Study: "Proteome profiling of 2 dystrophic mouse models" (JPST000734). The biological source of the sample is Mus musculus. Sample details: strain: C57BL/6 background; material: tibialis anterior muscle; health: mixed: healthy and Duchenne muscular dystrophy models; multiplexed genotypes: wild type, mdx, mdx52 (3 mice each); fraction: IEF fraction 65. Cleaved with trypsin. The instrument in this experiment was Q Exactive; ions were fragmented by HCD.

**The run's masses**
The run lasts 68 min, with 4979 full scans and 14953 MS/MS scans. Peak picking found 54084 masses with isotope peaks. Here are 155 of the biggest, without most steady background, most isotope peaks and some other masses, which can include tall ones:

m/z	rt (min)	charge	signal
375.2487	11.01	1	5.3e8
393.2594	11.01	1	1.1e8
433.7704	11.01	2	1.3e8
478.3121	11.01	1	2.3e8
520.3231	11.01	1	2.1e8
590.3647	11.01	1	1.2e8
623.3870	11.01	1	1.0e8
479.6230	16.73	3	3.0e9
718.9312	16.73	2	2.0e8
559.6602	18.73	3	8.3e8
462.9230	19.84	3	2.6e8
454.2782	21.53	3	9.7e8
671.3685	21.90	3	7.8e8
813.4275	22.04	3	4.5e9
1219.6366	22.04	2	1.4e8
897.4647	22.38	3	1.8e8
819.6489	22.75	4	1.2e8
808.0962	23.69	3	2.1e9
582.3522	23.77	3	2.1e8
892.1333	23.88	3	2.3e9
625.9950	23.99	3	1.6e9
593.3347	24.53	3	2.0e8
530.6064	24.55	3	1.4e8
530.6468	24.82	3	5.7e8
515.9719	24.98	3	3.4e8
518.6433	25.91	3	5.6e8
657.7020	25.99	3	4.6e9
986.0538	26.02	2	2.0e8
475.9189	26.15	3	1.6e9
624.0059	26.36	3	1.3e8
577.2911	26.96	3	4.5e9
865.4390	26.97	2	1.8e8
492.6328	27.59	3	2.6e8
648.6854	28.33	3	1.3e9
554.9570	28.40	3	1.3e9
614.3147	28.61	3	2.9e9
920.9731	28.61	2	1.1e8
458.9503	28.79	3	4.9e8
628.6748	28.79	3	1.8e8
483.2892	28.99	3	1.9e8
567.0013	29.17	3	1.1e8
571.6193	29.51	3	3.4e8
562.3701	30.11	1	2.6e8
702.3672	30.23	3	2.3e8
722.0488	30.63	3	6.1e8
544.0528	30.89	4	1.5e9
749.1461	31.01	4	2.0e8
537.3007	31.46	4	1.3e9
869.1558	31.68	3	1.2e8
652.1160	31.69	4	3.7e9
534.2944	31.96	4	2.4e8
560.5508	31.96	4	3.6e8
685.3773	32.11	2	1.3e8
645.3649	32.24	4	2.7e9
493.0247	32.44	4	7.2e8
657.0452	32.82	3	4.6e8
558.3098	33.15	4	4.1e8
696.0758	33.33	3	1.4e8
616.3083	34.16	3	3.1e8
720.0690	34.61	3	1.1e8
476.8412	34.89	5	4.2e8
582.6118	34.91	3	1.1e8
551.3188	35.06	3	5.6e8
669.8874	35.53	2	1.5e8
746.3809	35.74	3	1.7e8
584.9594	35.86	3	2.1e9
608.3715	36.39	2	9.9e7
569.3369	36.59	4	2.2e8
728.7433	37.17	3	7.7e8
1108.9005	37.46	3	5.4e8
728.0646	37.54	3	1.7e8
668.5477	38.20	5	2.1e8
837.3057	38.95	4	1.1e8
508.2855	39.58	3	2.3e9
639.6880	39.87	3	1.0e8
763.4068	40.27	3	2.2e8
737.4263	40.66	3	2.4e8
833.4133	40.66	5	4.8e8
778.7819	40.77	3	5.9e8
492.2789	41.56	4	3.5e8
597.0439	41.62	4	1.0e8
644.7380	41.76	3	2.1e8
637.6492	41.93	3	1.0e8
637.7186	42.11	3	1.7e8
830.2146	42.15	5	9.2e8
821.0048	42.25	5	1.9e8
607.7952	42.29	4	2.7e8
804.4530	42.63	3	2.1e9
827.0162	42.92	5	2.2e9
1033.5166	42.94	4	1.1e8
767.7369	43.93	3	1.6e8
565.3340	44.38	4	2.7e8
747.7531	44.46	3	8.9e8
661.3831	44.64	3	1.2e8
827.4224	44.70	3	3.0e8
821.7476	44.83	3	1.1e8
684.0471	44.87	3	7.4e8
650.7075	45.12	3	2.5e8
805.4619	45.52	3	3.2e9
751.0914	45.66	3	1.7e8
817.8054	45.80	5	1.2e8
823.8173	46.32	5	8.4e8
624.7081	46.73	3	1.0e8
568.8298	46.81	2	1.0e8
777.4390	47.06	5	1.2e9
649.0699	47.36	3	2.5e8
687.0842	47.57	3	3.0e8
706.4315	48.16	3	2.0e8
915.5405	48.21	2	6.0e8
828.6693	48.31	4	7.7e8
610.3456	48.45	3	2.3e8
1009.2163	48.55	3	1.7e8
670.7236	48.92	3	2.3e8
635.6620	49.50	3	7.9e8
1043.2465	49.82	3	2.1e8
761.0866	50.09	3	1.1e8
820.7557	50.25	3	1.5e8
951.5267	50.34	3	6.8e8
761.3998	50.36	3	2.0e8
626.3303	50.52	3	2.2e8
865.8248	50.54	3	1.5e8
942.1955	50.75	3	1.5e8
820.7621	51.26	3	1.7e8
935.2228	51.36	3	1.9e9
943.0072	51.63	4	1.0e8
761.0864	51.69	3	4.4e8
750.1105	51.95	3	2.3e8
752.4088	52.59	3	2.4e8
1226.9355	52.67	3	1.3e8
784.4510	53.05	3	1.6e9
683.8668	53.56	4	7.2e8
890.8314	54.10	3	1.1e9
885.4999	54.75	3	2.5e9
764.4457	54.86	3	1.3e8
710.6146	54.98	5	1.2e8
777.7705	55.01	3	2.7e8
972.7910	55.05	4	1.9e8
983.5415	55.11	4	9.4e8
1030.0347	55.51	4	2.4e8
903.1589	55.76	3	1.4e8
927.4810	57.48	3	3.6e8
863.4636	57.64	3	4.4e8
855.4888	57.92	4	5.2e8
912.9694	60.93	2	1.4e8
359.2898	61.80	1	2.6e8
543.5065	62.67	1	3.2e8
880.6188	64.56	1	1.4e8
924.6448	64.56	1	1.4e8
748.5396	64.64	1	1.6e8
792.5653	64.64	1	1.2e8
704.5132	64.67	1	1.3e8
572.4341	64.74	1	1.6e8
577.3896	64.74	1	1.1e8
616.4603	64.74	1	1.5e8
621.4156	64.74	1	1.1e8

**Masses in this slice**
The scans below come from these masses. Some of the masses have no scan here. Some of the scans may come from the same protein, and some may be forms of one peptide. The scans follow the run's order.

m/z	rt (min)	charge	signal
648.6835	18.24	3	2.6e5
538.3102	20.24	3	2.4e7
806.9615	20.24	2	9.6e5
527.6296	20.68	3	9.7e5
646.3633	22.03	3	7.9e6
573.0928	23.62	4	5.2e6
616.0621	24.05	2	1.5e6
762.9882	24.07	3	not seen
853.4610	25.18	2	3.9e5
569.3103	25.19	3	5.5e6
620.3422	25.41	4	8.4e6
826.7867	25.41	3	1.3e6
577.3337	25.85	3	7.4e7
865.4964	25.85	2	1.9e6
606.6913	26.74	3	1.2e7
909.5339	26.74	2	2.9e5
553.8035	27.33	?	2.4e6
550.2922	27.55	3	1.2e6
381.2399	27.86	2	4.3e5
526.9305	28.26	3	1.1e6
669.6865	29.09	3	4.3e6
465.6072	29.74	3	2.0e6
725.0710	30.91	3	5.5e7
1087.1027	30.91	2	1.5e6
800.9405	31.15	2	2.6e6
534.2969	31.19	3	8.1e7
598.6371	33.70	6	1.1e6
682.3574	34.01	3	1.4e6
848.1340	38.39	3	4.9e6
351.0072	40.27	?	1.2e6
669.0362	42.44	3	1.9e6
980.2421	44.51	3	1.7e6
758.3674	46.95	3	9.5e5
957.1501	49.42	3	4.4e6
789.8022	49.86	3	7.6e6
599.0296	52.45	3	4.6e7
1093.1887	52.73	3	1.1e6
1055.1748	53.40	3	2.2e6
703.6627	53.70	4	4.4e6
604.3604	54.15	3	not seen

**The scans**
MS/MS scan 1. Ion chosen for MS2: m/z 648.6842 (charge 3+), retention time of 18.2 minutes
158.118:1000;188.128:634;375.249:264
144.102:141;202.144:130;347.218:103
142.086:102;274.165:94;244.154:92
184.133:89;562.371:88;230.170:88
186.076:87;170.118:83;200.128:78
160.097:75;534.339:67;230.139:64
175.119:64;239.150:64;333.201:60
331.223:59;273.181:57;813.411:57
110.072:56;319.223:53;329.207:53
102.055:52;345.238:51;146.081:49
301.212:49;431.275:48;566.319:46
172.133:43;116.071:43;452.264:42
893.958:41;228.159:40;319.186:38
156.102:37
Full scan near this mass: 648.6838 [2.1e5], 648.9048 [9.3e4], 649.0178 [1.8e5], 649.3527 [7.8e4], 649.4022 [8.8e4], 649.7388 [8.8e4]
Potential peptides:
* VRELEGEVENEQK[TMT6plex]R (prob. 60%)
From: Myosin-1 (Myh1, Q5SX40) (or a close relative), if the peptide is right
Peaks accounted for: 230.17: whole tag, 175.12: y1, 239.15: b2-NH3, 813.41: b7, 102.06: imm E, 566.32: y7(2+), 452.26: y5(2+)

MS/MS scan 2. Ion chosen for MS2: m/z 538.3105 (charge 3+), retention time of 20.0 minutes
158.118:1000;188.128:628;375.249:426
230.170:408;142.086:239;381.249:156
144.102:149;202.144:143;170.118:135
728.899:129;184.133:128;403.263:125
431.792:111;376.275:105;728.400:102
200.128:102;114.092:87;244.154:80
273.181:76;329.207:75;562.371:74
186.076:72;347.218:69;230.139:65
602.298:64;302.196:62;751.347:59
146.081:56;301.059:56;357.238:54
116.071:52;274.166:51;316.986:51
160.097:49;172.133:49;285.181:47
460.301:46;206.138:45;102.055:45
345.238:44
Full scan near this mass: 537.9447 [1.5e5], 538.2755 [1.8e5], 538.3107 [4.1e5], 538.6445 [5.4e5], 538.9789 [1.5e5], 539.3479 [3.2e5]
Potential peptides:
* [TMT6plex]-YNEDEK[TMT6plex]K[TMT6plex] (prob. 85%)
From: Kelch-like protein 40 (Klhl40, Q9D783)
Peaks accounted for: 230.17: whole tag, 431.79: y3(2+), 376.28: y1, 751.35: b4, 102.06: imm E

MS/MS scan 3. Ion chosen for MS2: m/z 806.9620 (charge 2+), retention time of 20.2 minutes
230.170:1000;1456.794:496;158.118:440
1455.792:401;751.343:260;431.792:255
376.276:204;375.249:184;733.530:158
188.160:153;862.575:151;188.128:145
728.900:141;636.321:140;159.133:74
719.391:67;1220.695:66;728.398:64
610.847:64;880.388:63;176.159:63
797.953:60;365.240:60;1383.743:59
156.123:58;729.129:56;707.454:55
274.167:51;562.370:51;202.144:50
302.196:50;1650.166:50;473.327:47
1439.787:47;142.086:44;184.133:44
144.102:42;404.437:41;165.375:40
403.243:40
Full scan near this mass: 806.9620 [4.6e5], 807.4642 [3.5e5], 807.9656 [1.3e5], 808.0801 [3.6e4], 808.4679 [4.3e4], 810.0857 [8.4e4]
Potential peptides:
* [TMT6plex]-YNEDEK[TMT6plex]K[TMT6plex] (prob. 95%)
From: Kelch-like protein 40 (Klhl40, Q9D783)
Peaks accounted for: 230.17: whole tag, 751.34: b4, 376.28: y1, 733.53: y2, 862.58: y3, 636.32: b3, 1220.70: y6, 610.85: y6(2+), 880.39: b5, 797.95: precursor-H2O(2+), 365.24: a1

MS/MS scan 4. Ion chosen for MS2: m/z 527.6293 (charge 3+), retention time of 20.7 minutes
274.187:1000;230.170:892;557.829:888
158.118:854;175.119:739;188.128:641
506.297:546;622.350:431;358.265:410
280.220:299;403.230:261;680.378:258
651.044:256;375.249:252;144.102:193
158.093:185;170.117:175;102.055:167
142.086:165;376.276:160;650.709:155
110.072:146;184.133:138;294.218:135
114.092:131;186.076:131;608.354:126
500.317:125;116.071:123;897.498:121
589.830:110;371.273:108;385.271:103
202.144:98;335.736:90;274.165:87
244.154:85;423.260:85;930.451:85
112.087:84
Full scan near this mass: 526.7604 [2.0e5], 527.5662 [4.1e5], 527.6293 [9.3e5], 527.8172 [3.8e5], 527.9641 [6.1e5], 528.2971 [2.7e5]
Potential peptides:
* [TMT6plex]-K[TMT6plex]M[Oxidation]VTEDEVR (prob. 98%)
From: Large ribosomal subunit protein mL39 (Mrpl39, Q9JKF7)
Peaks accounted for: 274.19: y2, 230.17: whole tag, 175.12: y1, 506.30: precursor-CH4SO(3+), 403.23: y3, 158.09: y1-NH3, 102.06: imm E, 294.22: b1(2+), 589.83: b6(2+), 930.45: y8-CH4SO, 112.09: imm R-NH3

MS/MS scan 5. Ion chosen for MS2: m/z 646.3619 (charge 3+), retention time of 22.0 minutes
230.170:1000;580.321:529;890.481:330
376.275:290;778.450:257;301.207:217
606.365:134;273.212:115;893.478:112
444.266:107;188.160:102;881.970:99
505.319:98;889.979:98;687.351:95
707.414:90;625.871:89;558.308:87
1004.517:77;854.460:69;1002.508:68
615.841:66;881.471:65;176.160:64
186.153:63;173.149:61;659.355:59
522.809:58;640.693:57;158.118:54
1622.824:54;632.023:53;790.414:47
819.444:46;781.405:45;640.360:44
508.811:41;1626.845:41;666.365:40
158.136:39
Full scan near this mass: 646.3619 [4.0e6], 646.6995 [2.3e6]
Potential peptides:
* [TMT6plex]-AE[Methyl]NEK[TMT6plex]DATTEK[TMT6plex] (prob. 90%)
From: Ryanodine receptor 1 (Ryr1, E9PZQ0)
Peaks accounted for: 230.17: whole tag, 580.32: b6(2+), 376.28: y1, 778.45: y5, 301.21: b1, 606.37: y3, 273.21: a1, 893.48: y6, 444.27: b2, 505.32: y2, 687.35: b4, 707.41: y4, 625.87: y7(2+), 558.31: b3, 615.84: b7(2+), 659.36: a4, 522.81: b5(2+), 640.69: precursor-NH3(3+), 781.41: b10(2+), 640.36: precursor-H2O(3+), 666.37: b8(2+)

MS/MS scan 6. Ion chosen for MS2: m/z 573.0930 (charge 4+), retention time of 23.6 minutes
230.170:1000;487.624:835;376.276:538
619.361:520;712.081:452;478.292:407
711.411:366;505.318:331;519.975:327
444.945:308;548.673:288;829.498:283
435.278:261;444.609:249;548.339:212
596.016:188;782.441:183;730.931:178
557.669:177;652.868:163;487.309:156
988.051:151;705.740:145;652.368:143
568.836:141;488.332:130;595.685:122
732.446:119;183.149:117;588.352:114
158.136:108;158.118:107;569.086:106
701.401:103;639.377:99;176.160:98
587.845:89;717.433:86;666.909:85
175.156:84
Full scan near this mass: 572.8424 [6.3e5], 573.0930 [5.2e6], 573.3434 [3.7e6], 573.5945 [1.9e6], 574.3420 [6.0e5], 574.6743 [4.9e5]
Potential peptides:
* [TMT6plex]-EK[TMT6plex]EK[TMT6plex]EEPLNEK[TMT6plex] (prob. 99%)
From: Mitochondrial inner membrane m-AAA protease component AFG3L2 (Afg3l2, Q8JZQ2)
Peaks accounted for: 230.17: whole tag, 487.62: b6(3+), 376.28: y1, 619.36: y3, 505.32: y2, 519.98: b7(3+), 444.95: b5(3+) iso1, 829.50: y5, 444.61: b5(3+), 596.02: b9(3+) iso1, 730.93: b6(2+), 557.67: b8(3+), 487.31: y2-H2O, 568.84: precursor-NH3(4+), 595.69: b9(3+), 732.45: y4, 569.09: precursor-NH3(4+) iso1

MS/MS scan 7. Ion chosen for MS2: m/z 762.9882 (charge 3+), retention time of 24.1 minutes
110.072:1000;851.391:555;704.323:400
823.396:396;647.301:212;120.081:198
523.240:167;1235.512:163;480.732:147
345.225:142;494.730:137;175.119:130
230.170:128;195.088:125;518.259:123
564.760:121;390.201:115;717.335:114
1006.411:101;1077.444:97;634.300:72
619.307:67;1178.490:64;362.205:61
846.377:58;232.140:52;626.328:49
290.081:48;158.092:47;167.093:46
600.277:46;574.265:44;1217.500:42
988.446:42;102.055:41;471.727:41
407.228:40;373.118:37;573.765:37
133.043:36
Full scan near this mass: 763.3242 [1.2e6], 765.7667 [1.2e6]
Potential peptides:
* [TMT6plex]-C[Carbamidomethyl]QEGFHGTAC[Carbamidomethyl]EM[Oxidation]C[Carbamidomethyl]ELGR (prob. 99%)
From: Stabilin-1 (Stab1, Q8R4Y4)
Peaks accounted for: 110.07: imm H, 851.39: b5, 704.32: b4, 823.40: a5, 647.30: b3, 120.08: imm F, 523.24: b7(2+), 1235.51: y11-CH4SO, 345.23: y3, 494.73: b6(2+), 175.12: y1, 230.17: whole tag, 195.09: internal HG, 518.26: b2, 564.76: b8-H2O(2+), 390.20: b1, 717.34: y6-CH4SO, 1006.41: y8-CH4SO, 1077.44: y9-CH4SO, 634.30: y5, 619.31: a3, 1178.49: y10-CH4SO, 362.21: a1, 846.38: y7-CH4SO, 232.14: y2, 290.08: internal C[Carbamidomethyl]E, 158.09: y1-NH3, 167.09: internal HG-CO, 600.28: b9-H2O(2+), 574.27: b8(2+) iso1, 988.45: b6, 102.06: imm E, 573.77: b8(2+), 133.04: imm C(cam)

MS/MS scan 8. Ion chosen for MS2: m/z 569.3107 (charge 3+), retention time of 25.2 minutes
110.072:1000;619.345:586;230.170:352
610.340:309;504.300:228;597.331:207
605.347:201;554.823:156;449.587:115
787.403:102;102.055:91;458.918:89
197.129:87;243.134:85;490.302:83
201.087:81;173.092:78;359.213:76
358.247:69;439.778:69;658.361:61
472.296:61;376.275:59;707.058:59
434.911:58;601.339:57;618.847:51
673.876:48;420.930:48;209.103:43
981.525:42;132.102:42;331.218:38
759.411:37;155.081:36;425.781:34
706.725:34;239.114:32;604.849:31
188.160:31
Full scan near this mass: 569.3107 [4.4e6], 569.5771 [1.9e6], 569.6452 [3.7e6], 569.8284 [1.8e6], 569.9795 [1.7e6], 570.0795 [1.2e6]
Potential peptides:
* [TMT6plex]-QK[TMT6plex]YEETHAEL (prob. 95%)
From: Myosin-1 (Myh1, Q5SX40) (or a close relative)
Peaks accounted for: 110.07: imm H, 619.35: b6(2+), 230.17: whole tag, 610.34: b6-H2O(2+), 504.30: b4(2+), 102.06: imm E, 243.13: y2-H2O, 201.09: internal AE, 173.09: internal AE-CO, 358.25: b2(2+), 439.78: b3(2+), 209.10: internal HA, 132.10: y1, 239.11: internal TH

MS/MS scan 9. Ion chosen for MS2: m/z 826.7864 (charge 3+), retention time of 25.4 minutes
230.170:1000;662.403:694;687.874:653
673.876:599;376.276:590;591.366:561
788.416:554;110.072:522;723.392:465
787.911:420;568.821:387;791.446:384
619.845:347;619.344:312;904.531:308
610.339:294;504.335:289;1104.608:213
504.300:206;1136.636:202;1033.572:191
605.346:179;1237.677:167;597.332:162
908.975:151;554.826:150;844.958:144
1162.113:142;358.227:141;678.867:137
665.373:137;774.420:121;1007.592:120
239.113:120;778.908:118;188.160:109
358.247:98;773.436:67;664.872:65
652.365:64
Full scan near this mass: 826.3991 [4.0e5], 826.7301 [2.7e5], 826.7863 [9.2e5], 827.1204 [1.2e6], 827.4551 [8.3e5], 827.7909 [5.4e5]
Compared with scan 8, this peptide measures about 772.43 Da heavier. Shared peaks include that scan's b2(2+), b4(2+) and b6(2+). Shifted by that mass: scan 8's y1 to 904.53 (y6 here).
Potential peptides:
* [TMT6plex]-QK[TMT6plex]YEETHAELEASQK[TMT6plex] (prob. 99%)
From: Myosin-1 (Myh1, Q5SX40) (or a close relative)
Peaks accounted for: 230.17: whole tag, 662.40: y4, 687.87: b7(2+), 376.28: y1, 591.37: y3, 788.42: b9(2+) iso1, 110.07: imm H, 723.39: b8(2+), 787.91: b9(2+), 568.82: b5(2+), 791.45: y5, 619.85: b6(2+) iso1, 619.34: b6(2+), 904.53: y6, 610.34: b6-H2O(2+), 504.34: y2, 1104.61: y8, 504.30: b4(2+), 1136.64: b5, 1033.57: y7, 1237.68: b6, 908.98: b11(2+), 358.23: b1, 678.87: b7-H2O(2+), 774.42: y5-NH3, 1007.59: b4, 239.11: internal TH, 778.91: b9-H2O(2+), 358.25: b2(2+), 773.44: y5-H2O

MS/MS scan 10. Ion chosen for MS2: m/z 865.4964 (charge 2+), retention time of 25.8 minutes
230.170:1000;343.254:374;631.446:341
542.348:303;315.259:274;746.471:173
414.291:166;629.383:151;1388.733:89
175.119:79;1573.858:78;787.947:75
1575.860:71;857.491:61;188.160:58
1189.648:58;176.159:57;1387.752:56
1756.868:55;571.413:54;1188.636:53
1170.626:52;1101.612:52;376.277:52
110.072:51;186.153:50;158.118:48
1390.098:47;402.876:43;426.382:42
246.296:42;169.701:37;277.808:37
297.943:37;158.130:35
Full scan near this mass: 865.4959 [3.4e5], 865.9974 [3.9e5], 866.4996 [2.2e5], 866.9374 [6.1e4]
Potential peptides:
* [TMT6plex]-LAQSPEEDK[TMT6plex]VR (prob. 99%)
From: Cardiomyopathy-associated protein 5 (Cmya5, Q70KF4)
Peaks accounted for: 230.17: whole tag, 343.25: b1, 631.45: y3, 542.35: b3, 315.26: a1, 746.47: y4, 414.29: b2, 629.38: b4, 175.12: y1, 1189.65: y8 iso1, 1188.64: y8, 1170.63: y8-H2O, 1101.61: y7

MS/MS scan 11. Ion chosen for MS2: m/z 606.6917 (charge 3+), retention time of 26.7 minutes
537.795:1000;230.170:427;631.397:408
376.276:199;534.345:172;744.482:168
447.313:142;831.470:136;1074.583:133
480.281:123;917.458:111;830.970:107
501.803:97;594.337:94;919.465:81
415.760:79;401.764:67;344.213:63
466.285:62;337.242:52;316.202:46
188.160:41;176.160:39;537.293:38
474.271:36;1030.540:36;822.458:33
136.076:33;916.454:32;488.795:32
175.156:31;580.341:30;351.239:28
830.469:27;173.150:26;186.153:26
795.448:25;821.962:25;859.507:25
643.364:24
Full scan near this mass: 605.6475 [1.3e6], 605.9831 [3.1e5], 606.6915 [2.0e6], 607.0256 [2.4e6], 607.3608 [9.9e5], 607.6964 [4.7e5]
Potential peptides:
* [TMT6plex]-NK[TMT6plex]EEDLPSAK[TMT6plex] (prob. 99%)
From: Endoplasmic reticulum lectin 1 (Erlec1, Q8VEH8)
Peaks accounted for: 537.80: b5(2+), 230.17: whole tag, 631.40: y4, 376.28: y1, 534.35: y3, 744.48: y5, 447.31: y2, 1074.58: b5, 480.28: b4(2+), 594.34: b6(2+), 415.76: b3(2+), 344.21: b1, 316.20: y4(2+), 351.24: b2(2+), 859.51: y6

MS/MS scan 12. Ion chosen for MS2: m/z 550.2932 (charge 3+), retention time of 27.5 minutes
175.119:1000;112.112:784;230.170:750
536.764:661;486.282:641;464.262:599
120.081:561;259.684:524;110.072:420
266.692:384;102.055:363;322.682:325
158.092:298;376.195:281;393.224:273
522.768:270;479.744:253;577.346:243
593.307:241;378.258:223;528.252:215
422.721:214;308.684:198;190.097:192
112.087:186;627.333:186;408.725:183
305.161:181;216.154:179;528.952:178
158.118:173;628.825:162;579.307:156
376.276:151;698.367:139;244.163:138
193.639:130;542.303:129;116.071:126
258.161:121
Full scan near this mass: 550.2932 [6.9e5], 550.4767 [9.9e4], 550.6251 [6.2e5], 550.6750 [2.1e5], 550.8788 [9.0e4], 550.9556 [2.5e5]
Potential peptides:
* [TMT6plex]-REEAENNLAAFR (prob. 99%)
From: Desmin (Des, P31001)
Peaks accounted for: 175.12: y1, 230.17: whole tag, 536.76: b7(2+), 464.26: y4, 120.08: imm F, 102.06: imm E, 322.68: b3(2+), 158.09: y1-NH3, 376.20: y3-NH3, 393.22: y3, 479.74: b6(2+), 577.35: y5, 593.31: b8(2+), 528.25: b7-NH3(2+), 422.72: b5(2+), 112.09: imm R-NH3, 627.33: b3-NH3, 305.16: y2-NH3, 628.83: b9(2+), 698.37: b4-NH3, 193.64: b1(2+), 258.16: b2(2+)

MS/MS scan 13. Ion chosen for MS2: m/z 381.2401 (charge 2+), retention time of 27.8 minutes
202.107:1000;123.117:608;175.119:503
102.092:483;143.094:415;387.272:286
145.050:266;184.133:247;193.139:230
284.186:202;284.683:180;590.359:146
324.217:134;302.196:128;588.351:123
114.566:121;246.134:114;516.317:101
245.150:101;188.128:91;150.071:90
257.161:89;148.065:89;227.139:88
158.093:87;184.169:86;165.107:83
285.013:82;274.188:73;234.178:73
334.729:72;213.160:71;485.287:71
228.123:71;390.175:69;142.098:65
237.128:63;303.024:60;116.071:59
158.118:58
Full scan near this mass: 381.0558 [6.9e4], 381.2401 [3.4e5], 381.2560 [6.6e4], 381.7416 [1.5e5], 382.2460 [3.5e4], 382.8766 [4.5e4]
Potential peptides: unknown

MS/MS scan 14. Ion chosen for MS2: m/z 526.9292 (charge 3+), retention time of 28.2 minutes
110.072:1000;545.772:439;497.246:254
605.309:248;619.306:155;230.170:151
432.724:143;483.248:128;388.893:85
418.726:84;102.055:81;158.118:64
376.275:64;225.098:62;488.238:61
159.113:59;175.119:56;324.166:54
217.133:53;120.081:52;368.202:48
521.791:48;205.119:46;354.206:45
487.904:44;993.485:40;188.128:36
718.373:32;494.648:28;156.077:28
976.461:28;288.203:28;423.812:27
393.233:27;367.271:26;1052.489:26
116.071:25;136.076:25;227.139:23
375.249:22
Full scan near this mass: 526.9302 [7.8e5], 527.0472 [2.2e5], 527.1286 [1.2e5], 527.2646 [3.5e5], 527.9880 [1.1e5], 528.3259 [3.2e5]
Potential peptides:
* [TMT6plex]-YRGEEEPFHSV (prob. 99%)
From: Myomesin 2 (Myom2, Q14BI5)
Peaks accounted for: 110.07: imm H, 545.77: b7(2+), 497.25: b6(2+), 619.31: b8(2+), 230.17: whole tag, 432.72: b5(2+), 102.06: imm E, 225.10: internal HS, 488.24: b6-H2O(2+), 324.17: y3-H2O, 120.08: imm F, 368.20: b4(2+), 205.12: y2, 993.49: b6, 718.37: b4-NH3, 976.46: b6-NH3, 393.23: b1, 136.08: imm Y

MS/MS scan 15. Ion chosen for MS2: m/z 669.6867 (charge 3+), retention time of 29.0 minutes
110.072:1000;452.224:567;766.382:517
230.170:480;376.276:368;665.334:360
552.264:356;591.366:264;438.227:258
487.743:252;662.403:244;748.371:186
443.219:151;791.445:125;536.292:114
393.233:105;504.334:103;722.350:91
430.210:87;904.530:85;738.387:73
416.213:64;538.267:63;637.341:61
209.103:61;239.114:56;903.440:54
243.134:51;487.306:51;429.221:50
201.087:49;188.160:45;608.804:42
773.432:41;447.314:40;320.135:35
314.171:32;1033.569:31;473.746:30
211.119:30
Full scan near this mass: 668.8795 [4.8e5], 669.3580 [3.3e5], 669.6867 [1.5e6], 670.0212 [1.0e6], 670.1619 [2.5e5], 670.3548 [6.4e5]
Against scan 9, the neutral mass is about 471.30 Da lighter. The peaks in common include scan 9's y1, y2, y3, y4, y5, y6 and y7. Moved by the same mass, divided by the ion's charge: scan 9's b4 to 536.29 (b2 here), b5 to 665.33 (b3 here), b6 to 766.38 (b4 here), b7(2+) to 452.22 (b5(2+) here), b8(2+) to 487.74 (b6(2+) here).
Potential peptides:
* [TMT6plex]-YE[Methyl]ETHAELEASQK[TMT6plex] (prob. 90%)
From: Myosin-1 (Myh1, Q5SX40) (or a close relative)
Peaks accounted for: 110.07: imm H, 452.22: b5(2+), 766.38: b4, 230.17: whole tag, 376.28: y1, 665.33: b3, 552.26: b7(2+), 591.37: y3, 487.74: b6(2+), 662.40: y4, 748.37: b4-H2O, 443.22: b5-H2O(2+), 791.45: y5, 536.29: b2, 393.23: b1, 504.33: y2, 904.53: y6, 738.39: a4, 637.34: a3, 209.10: internal HA, 239.11: internal TH, 903.44: b5, 243.13: internal EL, 487.31: y2-NH3, 201.09: internal AE, 608.80: b8(2+), 773.43: y5-H2O, 314.17: internal AEL, 1033.57: y7, 211.12: internal TH-CO

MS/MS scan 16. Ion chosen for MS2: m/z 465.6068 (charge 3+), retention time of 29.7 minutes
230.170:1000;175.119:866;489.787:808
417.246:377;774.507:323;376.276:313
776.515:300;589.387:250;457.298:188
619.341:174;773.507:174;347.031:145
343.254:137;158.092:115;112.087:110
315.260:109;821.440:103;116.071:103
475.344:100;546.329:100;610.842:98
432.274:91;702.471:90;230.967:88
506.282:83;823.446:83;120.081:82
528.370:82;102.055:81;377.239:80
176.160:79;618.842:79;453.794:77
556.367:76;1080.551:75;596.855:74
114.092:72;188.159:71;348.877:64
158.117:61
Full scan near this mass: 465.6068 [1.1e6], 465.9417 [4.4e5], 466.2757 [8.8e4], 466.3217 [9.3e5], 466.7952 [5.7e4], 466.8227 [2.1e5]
Potential peptides:
* [TMT6plex]-FEK[TMT6plex]DLER (prob. 98%)
From: V-type proton ATPase subunit D (Atp6v1d, P57746)
Peaks accounted for: 230.17: whole tag, 175.12: y1, 489.79: b4(2+), 417.25: y3, 158.09: y1-NH3, 112.09: imm R-NH3, 546.33: b5(2+), 432.27: b3(2+), 506.28: b2, 120.08: imm F, 102.06: imm E, 377.24: b1

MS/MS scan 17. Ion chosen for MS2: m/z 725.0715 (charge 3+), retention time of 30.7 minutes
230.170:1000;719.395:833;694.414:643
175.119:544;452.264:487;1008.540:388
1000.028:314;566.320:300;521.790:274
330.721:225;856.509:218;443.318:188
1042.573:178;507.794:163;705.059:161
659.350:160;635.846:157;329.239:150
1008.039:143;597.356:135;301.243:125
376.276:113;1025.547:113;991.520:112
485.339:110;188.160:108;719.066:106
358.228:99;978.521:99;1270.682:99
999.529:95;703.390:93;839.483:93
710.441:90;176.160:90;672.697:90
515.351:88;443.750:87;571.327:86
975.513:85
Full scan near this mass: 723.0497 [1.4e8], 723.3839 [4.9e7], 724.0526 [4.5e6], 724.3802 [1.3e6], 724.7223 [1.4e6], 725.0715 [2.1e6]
Potential peptides:
* [TMT6plex]-VRELEGEVENEQK[TMT6plex]R (prob. 99%)
From: Myosin-1 (Myh1, Q5SX40) (or a close relative)
Peaks accounted for: 230.17: whole tag, 719.40: precursor-NH3(3+), 175.12: y1, 452.26: y5(2+), 566.32: y7(2+), 521.79: b7(2+), 330.72: y3(2+), 856.51: b5, 1042.57: b7, 659.35: y9(2+), 635.85: b9(2+), 329.24: b1, 597.36: b3-NH3, 301.24: a1, 1025.55: b7-NH3, 485.34: b2, 719.07: precursor-H2O(3+), 1270.68: b9, 839.48: b5-NH3, 710.44: b4-NH3, 515.35: y2-NH3, 443.75: y5-NH3(2+), 571.33: b8(2+)

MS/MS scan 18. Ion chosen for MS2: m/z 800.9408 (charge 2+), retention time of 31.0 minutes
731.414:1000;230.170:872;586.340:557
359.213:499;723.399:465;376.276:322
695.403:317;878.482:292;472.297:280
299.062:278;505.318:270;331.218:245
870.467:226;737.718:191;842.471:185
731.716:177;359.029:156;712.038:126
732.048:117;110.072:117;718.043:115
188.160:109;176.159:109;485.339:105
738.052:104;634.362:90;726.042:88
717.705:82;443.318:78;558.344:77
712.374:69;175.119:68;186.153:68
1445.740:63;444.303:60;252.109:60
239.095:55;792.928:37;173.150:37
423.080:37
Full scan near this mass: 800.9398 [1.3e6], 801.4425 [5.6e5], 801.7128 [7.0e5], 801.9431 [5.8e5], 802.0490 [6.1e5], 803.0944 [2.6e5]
Potential peptides:
* [TMT6plex]-ELNHFPEEK[TMT6plex] (prob. 99%)
From: Ferrochelatase, mitochondrial (Fech, P22315)
Peaks accounted for: 731.41: y4, 230.17: whole tag, 586.34: b3, 359.21: b1, 723.40: b4, 376.28: y1, 695.40: a4, 878.48: y5, 472.30: b2, 505.32: y2, 331.22: a1, 870.47: b5, 842.47: a5, 110.07: imm H, 634.36: y3, 558.34: a3, 444.30: a2, 252.11: internal NH

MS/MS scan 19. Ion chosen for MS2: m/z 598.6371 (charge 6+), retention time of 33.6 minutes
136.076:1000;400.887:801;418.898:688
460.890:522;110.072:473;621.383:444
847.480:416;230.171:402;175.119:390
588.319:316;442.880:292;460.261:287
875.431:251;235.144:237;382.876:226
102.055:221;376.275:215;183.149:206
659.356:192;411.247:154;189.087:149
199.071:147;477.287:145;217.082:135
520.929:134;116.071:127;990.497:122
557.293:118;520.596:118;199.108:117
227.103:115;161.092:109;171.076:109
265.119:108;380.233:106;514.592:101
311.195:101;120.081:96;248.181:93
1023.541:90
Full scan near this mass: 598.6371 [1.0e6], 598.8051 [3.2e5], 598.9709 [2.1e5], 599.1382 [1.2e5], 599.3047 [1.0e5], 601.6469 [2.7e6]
Potential peptides:
* [TMT6plex]-TEQASEYVTSSEPIVHREEEHAPEPIVHR as its M+1 isotope (prob. 90%)
From: Cardiomyopathy-associated protein 5 (Cmya5, Q70KF4)
Peaks accounted for: 136.08: imm Y, 110.07: imm H, 621.38: y5, 847.48: y7, 230.17: whole tag, 175.12: y1, 588.32: b3, 460.26: b2, 875.43: b6, 102.06: imm E, 659.36: b4, 411.25: y3, 311.20: y5(2+)

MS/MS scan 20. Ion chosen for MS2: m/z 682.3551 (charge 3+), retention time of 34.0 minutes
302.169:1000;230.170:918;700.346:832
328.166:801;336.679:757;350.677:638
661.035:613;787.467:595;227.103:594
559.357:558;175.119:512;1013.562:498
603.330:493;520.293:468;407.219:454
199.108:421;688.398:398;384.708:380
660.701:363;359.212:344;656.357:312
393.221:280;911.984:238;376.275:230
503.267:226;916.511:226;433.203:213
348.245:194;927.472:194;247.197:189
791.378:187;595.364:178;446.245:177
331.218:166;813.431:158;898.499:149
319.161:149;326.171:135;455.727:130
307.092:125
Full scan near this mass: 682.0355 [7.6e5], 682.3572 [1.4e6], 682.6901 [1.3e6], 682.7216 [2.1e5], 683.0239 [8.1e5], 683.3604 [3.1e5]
Potential peptides: unknown

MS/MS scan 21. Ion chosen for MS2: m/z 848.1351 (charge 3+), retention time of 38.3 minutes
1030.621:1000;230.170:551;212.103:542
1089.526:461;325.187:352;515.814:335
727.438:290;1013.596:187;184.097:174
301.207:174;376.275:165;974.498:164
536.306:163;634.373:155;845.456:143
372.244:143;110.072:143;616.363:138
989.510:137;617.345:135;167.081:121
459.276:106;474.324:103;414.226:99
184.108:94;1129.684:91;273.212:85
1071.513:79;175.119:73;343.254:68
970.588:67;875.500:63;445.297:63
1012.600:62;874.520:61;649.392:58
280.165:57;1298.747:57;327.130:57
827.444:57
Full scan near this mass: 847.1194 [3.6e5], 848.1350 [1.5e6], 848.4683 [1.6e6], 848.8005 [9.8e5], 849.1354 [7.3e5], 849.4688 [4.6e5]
Potential peptides:
* [TMT6plex]-AASGTK[Succinyl]EDPNLVPSISNK[TMT6plex]R (prob. 90%)
From: Cytochrome c oxidase subunit 5B, mitochondrial (Cox5b, P19536)
Peaks accounted for: 1030.62: y7, 230.17: whole tag, 212.10: internal PN, 1089.53: b8, 325.19: internal PNL, 515.81: y7(2+), 727.44: y11(2+), 1013.60: y7-NH3, 301.21: b1, 974.50: b7, 845.46: b6, 372.24: b2, 617.35: b5, 459.28: b3, 414.23: b6-H2O(2+), 184.11: internal PN-CO, 1129.68: y8, 273.21: a1, 1071.51: b8-H2O, 175.12: y1, 327.13: internal DPN, 827.44: b6-H2O

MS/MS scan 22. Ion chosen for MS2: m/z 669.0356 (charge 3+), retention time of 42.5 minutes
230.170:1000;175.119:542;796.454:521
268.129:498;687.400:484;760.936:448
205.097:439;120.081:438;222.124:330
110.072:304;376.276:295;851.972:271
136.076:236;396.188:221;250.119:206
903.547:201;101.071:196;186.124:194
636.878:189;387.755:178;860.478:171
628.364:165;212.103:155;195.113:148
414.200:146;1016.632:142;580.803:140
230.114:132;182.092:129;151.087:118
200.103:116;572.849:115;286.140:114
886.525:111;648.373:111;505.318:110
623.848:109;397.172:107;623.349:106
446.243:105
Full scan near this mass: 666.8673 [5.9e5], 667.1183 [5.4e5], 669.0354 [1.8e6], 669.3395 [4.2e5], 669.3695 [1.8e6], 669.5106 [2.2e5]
Potential peptides:
* [TMT6plex]-EDQEQLQEEIK[TMT6plex]R as its M+2 isotope (prob. 60%)
From: A-kinase anchor protein 9 (Akap9, Q70FJ1), if the peptide is right
Peaks accounted for: 230.17: whole tag, 175.12: y1, 903.55: y5, 101.07: imm Q, 636.88: y8(2+), 387.76: y4(2+), 628.36: y8-NH3(2+), 572.85: y7(2+), 886.53: y5-NH3, 446.24: a2

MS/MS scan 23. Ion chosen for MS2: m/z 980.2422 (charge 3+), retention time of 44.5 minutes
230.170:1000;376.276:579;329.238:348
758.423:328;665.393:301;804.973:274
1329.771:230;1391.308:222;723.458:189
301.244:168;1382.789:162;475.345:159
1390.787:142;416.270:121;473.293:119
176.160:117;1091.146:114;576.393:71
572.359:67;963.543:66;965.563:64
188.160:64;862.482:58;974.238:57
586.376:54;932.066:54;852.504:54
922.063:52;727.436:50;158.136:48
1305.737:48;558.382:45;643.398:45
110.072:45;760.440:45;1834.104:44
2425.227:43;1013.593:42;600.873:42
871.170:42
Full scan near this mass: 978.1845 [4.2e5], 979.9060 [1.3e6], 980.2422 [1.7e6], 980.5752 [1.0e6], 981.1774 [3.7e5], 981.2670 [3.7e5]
Potential peptides:
* [TMT6plex]-VSGLGDK[TMT6plex]VDVGK[TMT6plex]DQEFTVK[TMT6plex] as its M+1 isotope (prob. 99%)
From: Filamin-A (Flna, Q8BTM8)
Peaks accounted for: 230.17: whole tag, 376.28: y1, 329.24: b1, 758.42: b6, 665.39: b9(2+), 804.97: y10(2+), 1329.77: b9, 723.46: y4, 301.24: a1, 475.35: y2, 416.27: b2, 473.29: b3, 576.39: y3, 572.36: internal DK[TMT6plex]V, 963.54: y6-NH3, 862.48: y11(2+), 974.24: precursor-NH3(3+), 586.38: b4, 852.50: y5, 922.06: b12(2+), 558.38: y3-H2O, 643.40: b5

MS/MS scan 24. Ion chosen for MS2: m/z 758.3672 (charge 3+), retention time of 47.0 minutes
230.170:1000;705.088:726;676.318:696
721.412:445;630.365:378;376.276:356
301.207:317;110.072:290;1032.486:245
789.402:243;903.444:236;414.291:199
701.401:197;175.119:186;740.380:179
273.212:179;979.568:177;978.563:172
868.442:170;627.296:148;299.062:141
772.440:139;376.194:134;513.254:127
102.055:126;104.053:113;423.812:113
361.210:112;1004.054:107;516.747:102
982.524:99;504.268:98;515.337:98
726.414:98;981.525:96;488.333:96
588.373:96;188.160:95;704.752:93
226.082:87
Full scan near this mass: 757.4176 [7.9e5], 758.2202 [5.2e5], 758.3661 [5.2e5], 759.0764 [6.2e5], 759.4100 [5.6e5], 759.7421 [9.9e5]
Potential peptides:
* [TMT6plex]-ME[Methyl]GDLNEMEIQLNHSNR (prob. 90%)
From: Myosin-1 (Myh1, Q5SX40) (or a close relative)
Peaks accounted for: 230.17: whole tag, 676.32: b4, 110.07: imm H, 1032.49: b7, 789.40: b5, 903.44: b6, 175.12: y1, 740.38: y6, 868.44: y7, 627.30: y5, 376.19: y3, 513.25: y4, 102.06: imm E, 104.05: imm M, 361.21: b1, 982.52: y8 iso1, 504.27: b2, 981.53: y8

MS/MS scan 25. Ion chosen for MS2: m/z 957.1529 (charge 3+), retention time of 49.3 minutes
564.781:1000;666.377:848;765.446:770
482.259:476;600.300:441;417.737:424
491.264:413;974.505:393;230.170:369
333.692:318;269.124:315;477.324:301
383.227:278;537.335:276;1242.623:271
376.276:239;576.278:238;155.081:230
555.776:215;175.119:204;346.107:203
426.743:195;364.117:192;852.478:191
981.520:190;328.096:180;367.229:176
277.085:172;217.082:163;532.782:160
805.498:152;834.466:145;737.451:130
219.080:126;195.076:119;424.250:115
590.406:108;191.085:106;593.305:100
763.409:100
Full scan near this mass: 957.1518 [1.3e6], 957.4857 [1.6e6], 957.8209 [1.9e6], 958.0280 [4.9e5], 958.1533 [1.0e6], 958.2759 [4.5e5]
Potential peptides:
* [TMT6plex]-HGLEVSEM[Oxidation]AVSELPGNPNAVW[Dioxidation]TVR (prob. 85%)
From: Splicing factor 3B subunit 3 (Sf3b3, Q921M3)
Peaks accounted for: 564.78: b8(2+), 666.38: b4, 765.45: b5, 482.26: b7-H2O(2+), 600.30: b9(2+), 417.74: b6-H2O(2+), 491.26: b7(2+), 974.51: y8, 230.17: whole tag, 333.69: b4(2+), 269.12: internal PGN, 383.23: b5(2+), 537.34: b3, 1242.62: y11, 576.28: y4-NH3, 155.08: internal PG, 555.78: b8-H2O(2+), 175.12: y1, 346.11: internal SEM[Oxidation]-H2O, 426.74: b6(2+), 364.12: internal SEM[Oxidation], 852.48: b6, 981.52: b7, 367.23: b1, 277.09: internal EM[Oxidation], 217.08: internal SE, 834.47: b6-H2O, 737.45: a5, 219.08: internal M[Oxidation]A, 424.25: b2, 191.09: internal M[Oxidation]A-CO, 593.31: y4, 763.41: y6

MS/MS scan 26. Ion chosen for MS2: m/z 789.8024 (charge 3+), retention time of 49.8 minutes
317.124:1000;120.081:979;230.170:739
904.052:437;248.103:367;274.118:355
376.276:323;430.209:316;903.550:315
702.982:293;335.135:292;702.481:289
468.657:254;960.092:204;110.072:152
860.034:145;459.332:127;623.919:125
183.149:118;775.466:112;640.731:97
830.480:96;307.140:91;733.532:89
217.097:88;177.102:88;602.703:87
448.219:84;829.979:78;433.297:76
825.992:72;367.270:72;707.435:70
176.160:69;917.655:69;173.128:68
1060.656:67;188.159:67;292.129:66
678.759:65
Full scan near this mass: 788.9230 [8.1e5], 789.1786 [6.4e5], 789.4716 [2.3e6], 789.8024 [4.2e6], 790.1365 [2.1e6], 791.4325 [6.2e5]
Potential peptides:
* [TMT6plex]-SIESETVRTSEAIK[TMT6plex]K[TMT6plex] as its M+2 isotope (prob. 60%)
From: Mitochondrial import inner membrane translocase subunit TIM44 (Timm44, O35857), if the peptide is right
Peaks accounted for: 230.17: whole tag, 376.28: y1, 459.33: y4(2+), 733.53: y2, 367.27: y2(2+), 917.66: y4

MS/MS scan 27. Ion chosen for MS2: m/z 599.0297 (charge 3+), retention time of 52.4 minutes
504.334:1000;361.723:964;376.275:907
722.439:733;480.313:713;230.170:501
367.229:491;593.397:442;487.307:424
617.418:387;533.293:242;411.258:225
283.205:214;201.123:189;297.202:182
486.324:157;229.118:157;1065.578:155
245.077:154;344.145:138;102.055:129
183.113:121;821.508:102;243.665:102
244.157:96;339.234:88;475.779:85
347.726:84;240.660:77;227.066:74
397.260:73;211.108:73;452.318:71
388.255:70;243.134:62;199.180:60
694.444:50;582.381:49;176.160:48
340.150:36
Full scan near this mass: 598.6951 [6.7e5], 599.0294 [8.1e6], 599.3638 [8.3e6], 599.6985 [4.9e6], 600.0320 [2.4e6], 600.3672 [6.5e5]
Potential peptides:
* [TMT6plex]-HLLEVEDLLQK[TMT6plex] (prob. 99%)
From: Spectrin beta chain, erythrocytic (Sptb, P15508)
Peaks accounted for: 504.33: y2, 361.72: b4(2+), 376.28: y1, 722.44: b4, 480.31: b2, 230.17: whole tag, 367.23: b1, 593.40: b3, 487.31: y2-NH3, 617.42: y3, 533.29: b7(2+), 411.26: b5(2+), 201.12: internal EV-CO, 297.20: b3(2+), 486.32: y2-H2O, 229.12: internal EV, 1065.58: b7, 245.08: internal ED, 344.15: internal VED, 102.06: imm E, 821.51: b5, 244.16: y2-NH3(2+), 339.23: a1, 475.78: b6(2+), 240.66: b2(2+), 227.07: internal ED-H2O, 211.11: internal EV-H2O, 452.32: a2, 243.13: internal LE, 694.44: a4

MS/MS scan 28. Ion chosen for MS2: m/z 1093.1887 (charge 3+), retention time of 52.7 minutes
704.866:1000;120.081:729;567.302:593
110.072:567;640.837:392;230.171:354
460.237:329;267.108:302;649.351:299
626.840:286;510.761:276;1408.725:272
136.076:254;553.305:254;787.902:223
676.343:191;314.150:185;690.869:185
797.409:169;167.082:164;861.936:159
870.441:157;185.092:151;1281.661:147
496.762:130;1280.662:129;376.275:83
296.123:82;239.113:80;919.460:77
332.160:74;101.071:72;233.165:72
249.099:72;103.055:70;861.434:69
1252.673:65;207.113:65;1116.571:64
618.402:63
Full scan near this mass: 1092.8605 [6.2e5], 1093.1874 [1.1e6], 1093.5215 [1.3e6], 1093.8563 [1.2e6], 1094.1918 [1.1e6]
Potential peptides:
* [TMT6plex]-FRC[Carbamidomethyl]PETLFQPSFIGM[Oxidation]ESAGIHETTYN (prob. 85%)
From: Actin, alpha skeletal muscle (Acta1, P68134) (or a close relative)
Peaks accounted for: 704.87: b9(2+), 120.08: imm F, 567.30: b7(2+), 110.07: imm H, 640.84: b8(2+), 230.17: whole tag, 460.24: b5(2+), 267.11: internal HE, 510.76: b6(2+), 1408.73: b9, 136.08: imm Y, 787.90: b11-H2O(2+), 676.34: b3-NH3, 314.15: internal PSF-H2O, 167.08: internal PS-H2O, 861.94: b12-NH3(2+), 870.44: b12(2+), 185.09: internal PS, 1281.66: b8 iso1, 1280.66: b8, 296.12: y2, 239.11: internal HE-CO, 919.46: b5, 332.16: internal PSF, 101.07: imm Q, 249.10: internal HE-H2O, 861.43: b12-H2O(2+), 1252.67: a8, 1116.57: b7-NH3

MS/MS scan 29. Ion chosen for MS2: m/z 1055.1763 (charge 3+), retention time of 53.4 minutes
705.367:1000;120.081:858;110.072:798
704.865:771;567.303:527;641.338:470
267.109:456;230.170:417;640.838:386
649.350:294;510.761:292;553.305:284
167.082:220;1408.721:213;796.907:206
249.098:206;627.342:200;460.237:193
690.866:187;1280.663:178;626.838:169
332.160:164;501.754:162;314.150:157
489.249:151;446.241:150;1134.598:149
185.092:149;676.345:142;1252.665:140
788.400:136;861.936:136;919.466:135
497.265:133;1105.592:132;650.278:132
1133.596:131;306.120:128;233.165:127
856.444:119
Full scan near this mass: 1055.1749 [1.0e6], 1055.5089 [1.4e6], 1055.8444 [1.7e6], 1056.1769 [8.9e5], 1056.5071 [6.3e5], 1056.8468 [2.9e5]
Compared with scan 28, the neutral mass is about 114.04 Da lighter. Shared peaks include scan 28's b5, b5(2+), b6(2+), b7(2+), b8, b8(2+), b9 and b9(2+).
Potential peptides:
* [TMT6plex]-FRC[Carbamidomethyl]PETLFQPSFIGM[Oxidation]ESAGIHETTY (prob. 90%)
From: Actin, alpha skeletal muscle (Acta1, P68134) (or a close relative)
Peaks accounted for: 705.37: b9(2+) iso1, 120.08: imm F, 110.07: imm H, 704.87: b9(2+), 567.30: b7(2+), 641.34: b8(2+) iso1, 267.11: internal HE, 230.17: whole tag, 640.84: b8(2+), 510.76: b6(2+), 167.08: internal PS-H2O, 1408.72: b9, 796.91: b11(2+), 249.10: internal HE-H2O, 460.24: b5(2+), 1280.66: b8, 332.16: internal PSF, 501.75: b6-H2O(2+), 314.15: internal PSF-H2O, 1134.60: b7 iso1, 185.09: internal PS, 676.35: b3-NH3, 1252.67: a8, 788.40: b11-NH3(2+), 861.94: b12-NH3(2+), 919.47: b5, 650.28: y5, 1133.60: b7

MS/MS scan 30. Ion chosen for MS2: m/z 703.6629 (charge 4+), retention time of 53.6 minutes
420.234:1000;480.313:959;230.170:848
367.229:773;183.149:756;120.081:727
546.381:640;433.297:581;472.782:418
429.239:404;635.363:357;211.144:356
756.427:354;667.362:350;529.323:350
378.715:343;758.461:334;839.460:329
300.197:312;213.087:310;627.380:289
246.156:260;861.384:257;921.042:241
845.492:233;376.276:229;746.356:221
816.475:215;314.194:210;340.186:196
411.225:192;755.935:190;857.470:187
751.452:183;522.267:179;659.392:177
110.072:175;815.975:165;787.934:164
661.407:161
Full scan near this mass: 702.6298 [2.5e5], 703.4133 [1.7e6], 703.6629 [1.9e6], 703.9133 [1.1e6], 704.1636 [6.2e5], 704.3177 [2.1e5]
Potential peptides:
* [TMT6plex]-HLFETLPIEALK[TMT6plex]DSPDIGK[TMT6plex] as its M+1 isotope (prob. 99%)
From: Xin actin-binding repeat-containing protein 2 (Xirp2, Q4U4S6)
Peaks accounted for: 420.23: b5-H2O(2+), 480.31: b2, 230.17: whole tag, 367.23: b1, 183.15: internal LP-CO, 120.08: imm F, 546.38: y3, 433.30: y2, 429.24: b5(2+), 211.14: internal LP, 756.43: b4, 378.72: b4(2+), 758.46: y5, 839.46: b5-H2O, 213.09: internal PD, 627.38: b3, 921.04: y13(2+), 845.49: y6, 376.28: y1, 816.48: y11(2+) iso1, 314.19: b3(2+), 340.19: internal PIE, 411.23: internal PIEA, 857.47: b5, 751.45: y10(2+), 659.39: y8(2+), 110.07: imm H, 815.98: y11(2+), 661.41: y4

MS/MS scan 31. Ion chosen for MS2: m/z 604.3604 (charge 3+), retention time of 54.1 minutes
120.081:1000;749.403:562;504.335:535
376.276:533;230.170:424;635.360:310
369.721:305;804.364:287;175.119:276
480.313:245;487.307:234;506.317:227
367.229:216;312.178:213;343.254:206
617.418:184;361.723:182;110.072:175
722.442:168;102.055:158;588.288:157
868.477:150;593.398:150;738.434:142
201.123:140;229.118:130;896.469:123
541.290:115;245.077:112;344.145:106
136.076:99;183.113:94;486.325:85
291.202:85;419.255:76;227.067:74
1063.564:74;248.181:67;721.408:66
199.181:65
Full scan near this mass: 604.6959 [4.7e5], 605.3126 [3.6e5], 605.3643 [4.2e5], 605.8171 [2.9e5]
Potential peptides: unknown

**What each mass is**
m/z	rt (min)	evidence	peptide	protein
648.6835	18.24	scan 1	VRELEGEVENEQK[TMT6plex]R (uncertain)	Myh1 (or a close relative), if the peptide is right
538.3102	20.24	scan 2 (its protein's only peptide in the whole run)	[TMT6plex]-YNEDEK[TMT6plex]K[TMT6plex]	Klhl40 (rests on one peptide)
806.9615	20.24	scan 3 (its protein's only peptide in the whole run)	[TMT6plex]-YNEDEK[TMT6plex]K[TMT6plex]	Klhl40 (rests on one peptide)
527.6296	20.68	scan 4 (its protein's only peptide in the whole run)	[TMT6plex]-K[TMT6plex]M[Oxidation]VTEDEVR	Mrpl39 (rests on one peptide)
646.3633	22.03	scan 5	[TMT6plex]-AE[Methyl]NEK[TMT6plex]DATTEK[TMT6plex]	Ryr1
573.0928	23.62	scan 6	[TMT6plex]-EK[TMT6plex]EK[TMT6plex]EEPLNEK[TMT6plex]	Afg3l2
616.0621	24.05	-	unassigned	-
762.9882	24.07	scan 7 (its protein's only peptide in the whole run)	[TMT6plex]-C[Carbamidomethyl]QEGFHGTAC[Carbamidomethyl]EM[Oxidation]C[Carbamidomethyl]ELGR	Stab1 (rests on one peptide)
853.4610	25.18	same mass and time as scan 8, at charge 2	[TMT6plex]-QK[TMT6plex]YEETHAEL	Myh1 (or a close relative)
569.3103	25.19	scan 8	[TMT6plex]-QK[TMT6plex]YEETHAEL	Myh1 (or a close relative)
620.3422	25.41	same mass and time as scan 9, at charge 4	[TMT6plex]-QK[TMT6plex]YEETHAELEASQK[TMT6plex]	Myh1 (or a close relative)
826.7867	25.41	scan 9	[TMT6plex]-QK[TMT6plex]YEETHAELEASQK[TMT6plex]	Myh1 (or a close relative)
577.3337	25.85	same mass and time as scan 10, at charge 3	[TMT6plex]-LAQSPEEDK[TMT6plex]VR	Cmya5
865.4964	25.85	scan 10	[TMT6plex]-LAQSPEEDK[TMT6plex]VR	Cmya5
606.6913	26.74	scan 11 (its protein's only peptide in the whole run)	[TMT6plex]-NK[TMT6plex]EEDLPSAK[TMT6plex]	Erlec1 (rests on one peptide)
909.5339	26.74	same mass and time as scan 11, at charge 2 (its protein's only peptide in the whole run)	[TMT6plex]-NK[TMT6plex]EEDLPSAK[TMT6plex]	Erlec1 (rests on one peptide)
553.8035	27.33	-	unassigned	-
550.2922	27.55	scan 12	[TMT6plex]-REEAENNLAAFR	Des
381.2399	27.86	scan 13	unassigned	-
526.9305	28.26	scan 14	[TMT6plex]-YRGEEEPFHSV	Myom2
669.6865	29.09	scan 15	[TMT6plex]-YE[Methyl]ETHAELEASQK[TMT6plex]	Myh1 (or a close relative)
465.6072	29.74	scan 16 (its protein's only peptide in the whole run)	[TMT6plex]-FEK[TMT6plex]DLER	Atp6v1d (rests on one peptide)
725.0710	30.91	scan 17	[TMT6plex]-VRELEGEVENEQK[TMT6plex]R	Myh1 (or a close relative)
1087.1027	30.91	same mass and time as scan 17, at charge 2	[TMT6plex]-VRELEGEVENEQK[TMT6plex]R	Myh1 (or a close relative)
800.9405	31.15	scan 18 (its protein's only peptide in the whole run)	[TMT6plex]-ELNHFPEEK[TMT6plex]	Fech (rests on one peptide)
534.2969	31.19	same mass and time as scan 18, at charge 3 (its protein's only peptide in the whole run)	[TMT6plex]-ELNHFPEEK[TMT6plex]	Fech (rests on one peptide)
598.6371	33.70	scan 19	[TMT6plex]-TEQASEYVTSSEPIVHREEEHAPEPIVHR as its M+1 isotope	Cmya5
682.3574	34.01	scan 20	unassigned	-
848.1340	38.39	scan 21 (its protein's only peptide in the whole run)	[TMT6plex]-AASGTK[Succinyl]EDPNLVPSISNK[TMT6plex]R	Cox5b (rests on one peptide)
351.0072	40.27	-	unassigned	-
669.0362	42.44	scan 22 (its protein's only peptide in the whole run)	[TMT6plex]-EDQEQLQEEIK[TMT6plex]R as its M+2 isotope (uncertain)	Akap9, if the peptide is right (rests on one peptide)
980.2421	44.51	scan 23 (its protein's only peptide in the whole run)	[TMT6plex]-VSGLGDK[TMT6plex]VDVGK[TMT6plex]DQEFTVK[TMT6plex] as its M+1 isotope	Flna (rests on one peptide)
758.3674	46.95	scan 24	[TMT6plex]-ME[Methyl]GDLNEMEIQLNHSNR	Myh1 (or a close relative)
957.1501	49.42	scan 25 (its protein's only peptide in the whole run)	[TMT6plex]-HGLEVSEM[Oxidation]AVSELPGNPNAVW[Dioxidation]TVR	Sf3b3 (rests on one peptide)
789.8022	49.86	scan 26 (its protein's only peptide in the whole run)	[TMT6plex]-SIESETVRTSEAIK[TMT6plex]K[TMT6plex] as its M+2 isotope (uncertain)	Timm44, if the peptide is right (rests on one peptide)
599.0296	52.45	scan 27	[TMT6plex]-HLLEVEDLLQK[TMT6plex]	Sptb
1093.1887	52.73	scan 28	[TMT6plex]-FRC[Carbamidomethyl]PETLFQPSFIGM[Oxidation]ESAGIHETTYN	Acta1 (or a close relative)
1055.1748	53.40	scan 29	[TMT6plex]-FRC[Carbamidomethyl]PETLFQPSFIGM[Oxidation]ESAGIHETTY	Acta1 (or a close relative)
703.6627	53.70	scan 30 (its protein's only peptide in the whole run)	[TMT6plex]-HLFETLPIEALK[TMT6plex]DSPDIGK[TMT6plex] as its M+1 isotope	Xirp2 (rests on one peptide)
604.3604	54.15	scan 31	unassigned	-

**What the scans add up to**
- Scans 8, 9, 15, 17 and 24: 5 peptides of Myosin-1 (Myh1, Q5SX40). These scans cover residues 1465-1479, 1625-1641 and 1826-1839 of its 1942 residues. Each could also come from a close relative. Scan 1 may belong here too.
- Scans 10 and 19: 2 peptides of Cardiomyopathy-associated protein 5 (Cmya5, Q70KF4). These scans cover residues 286-296 and 466-494 of its 3739 residues.
- Scans 28 and 29: 2 peptides of Actin, alpha skeletal muscle (Acta1, P68134). These scans cover residues 257-282 of its 377 residues. Each could also come from a close relative.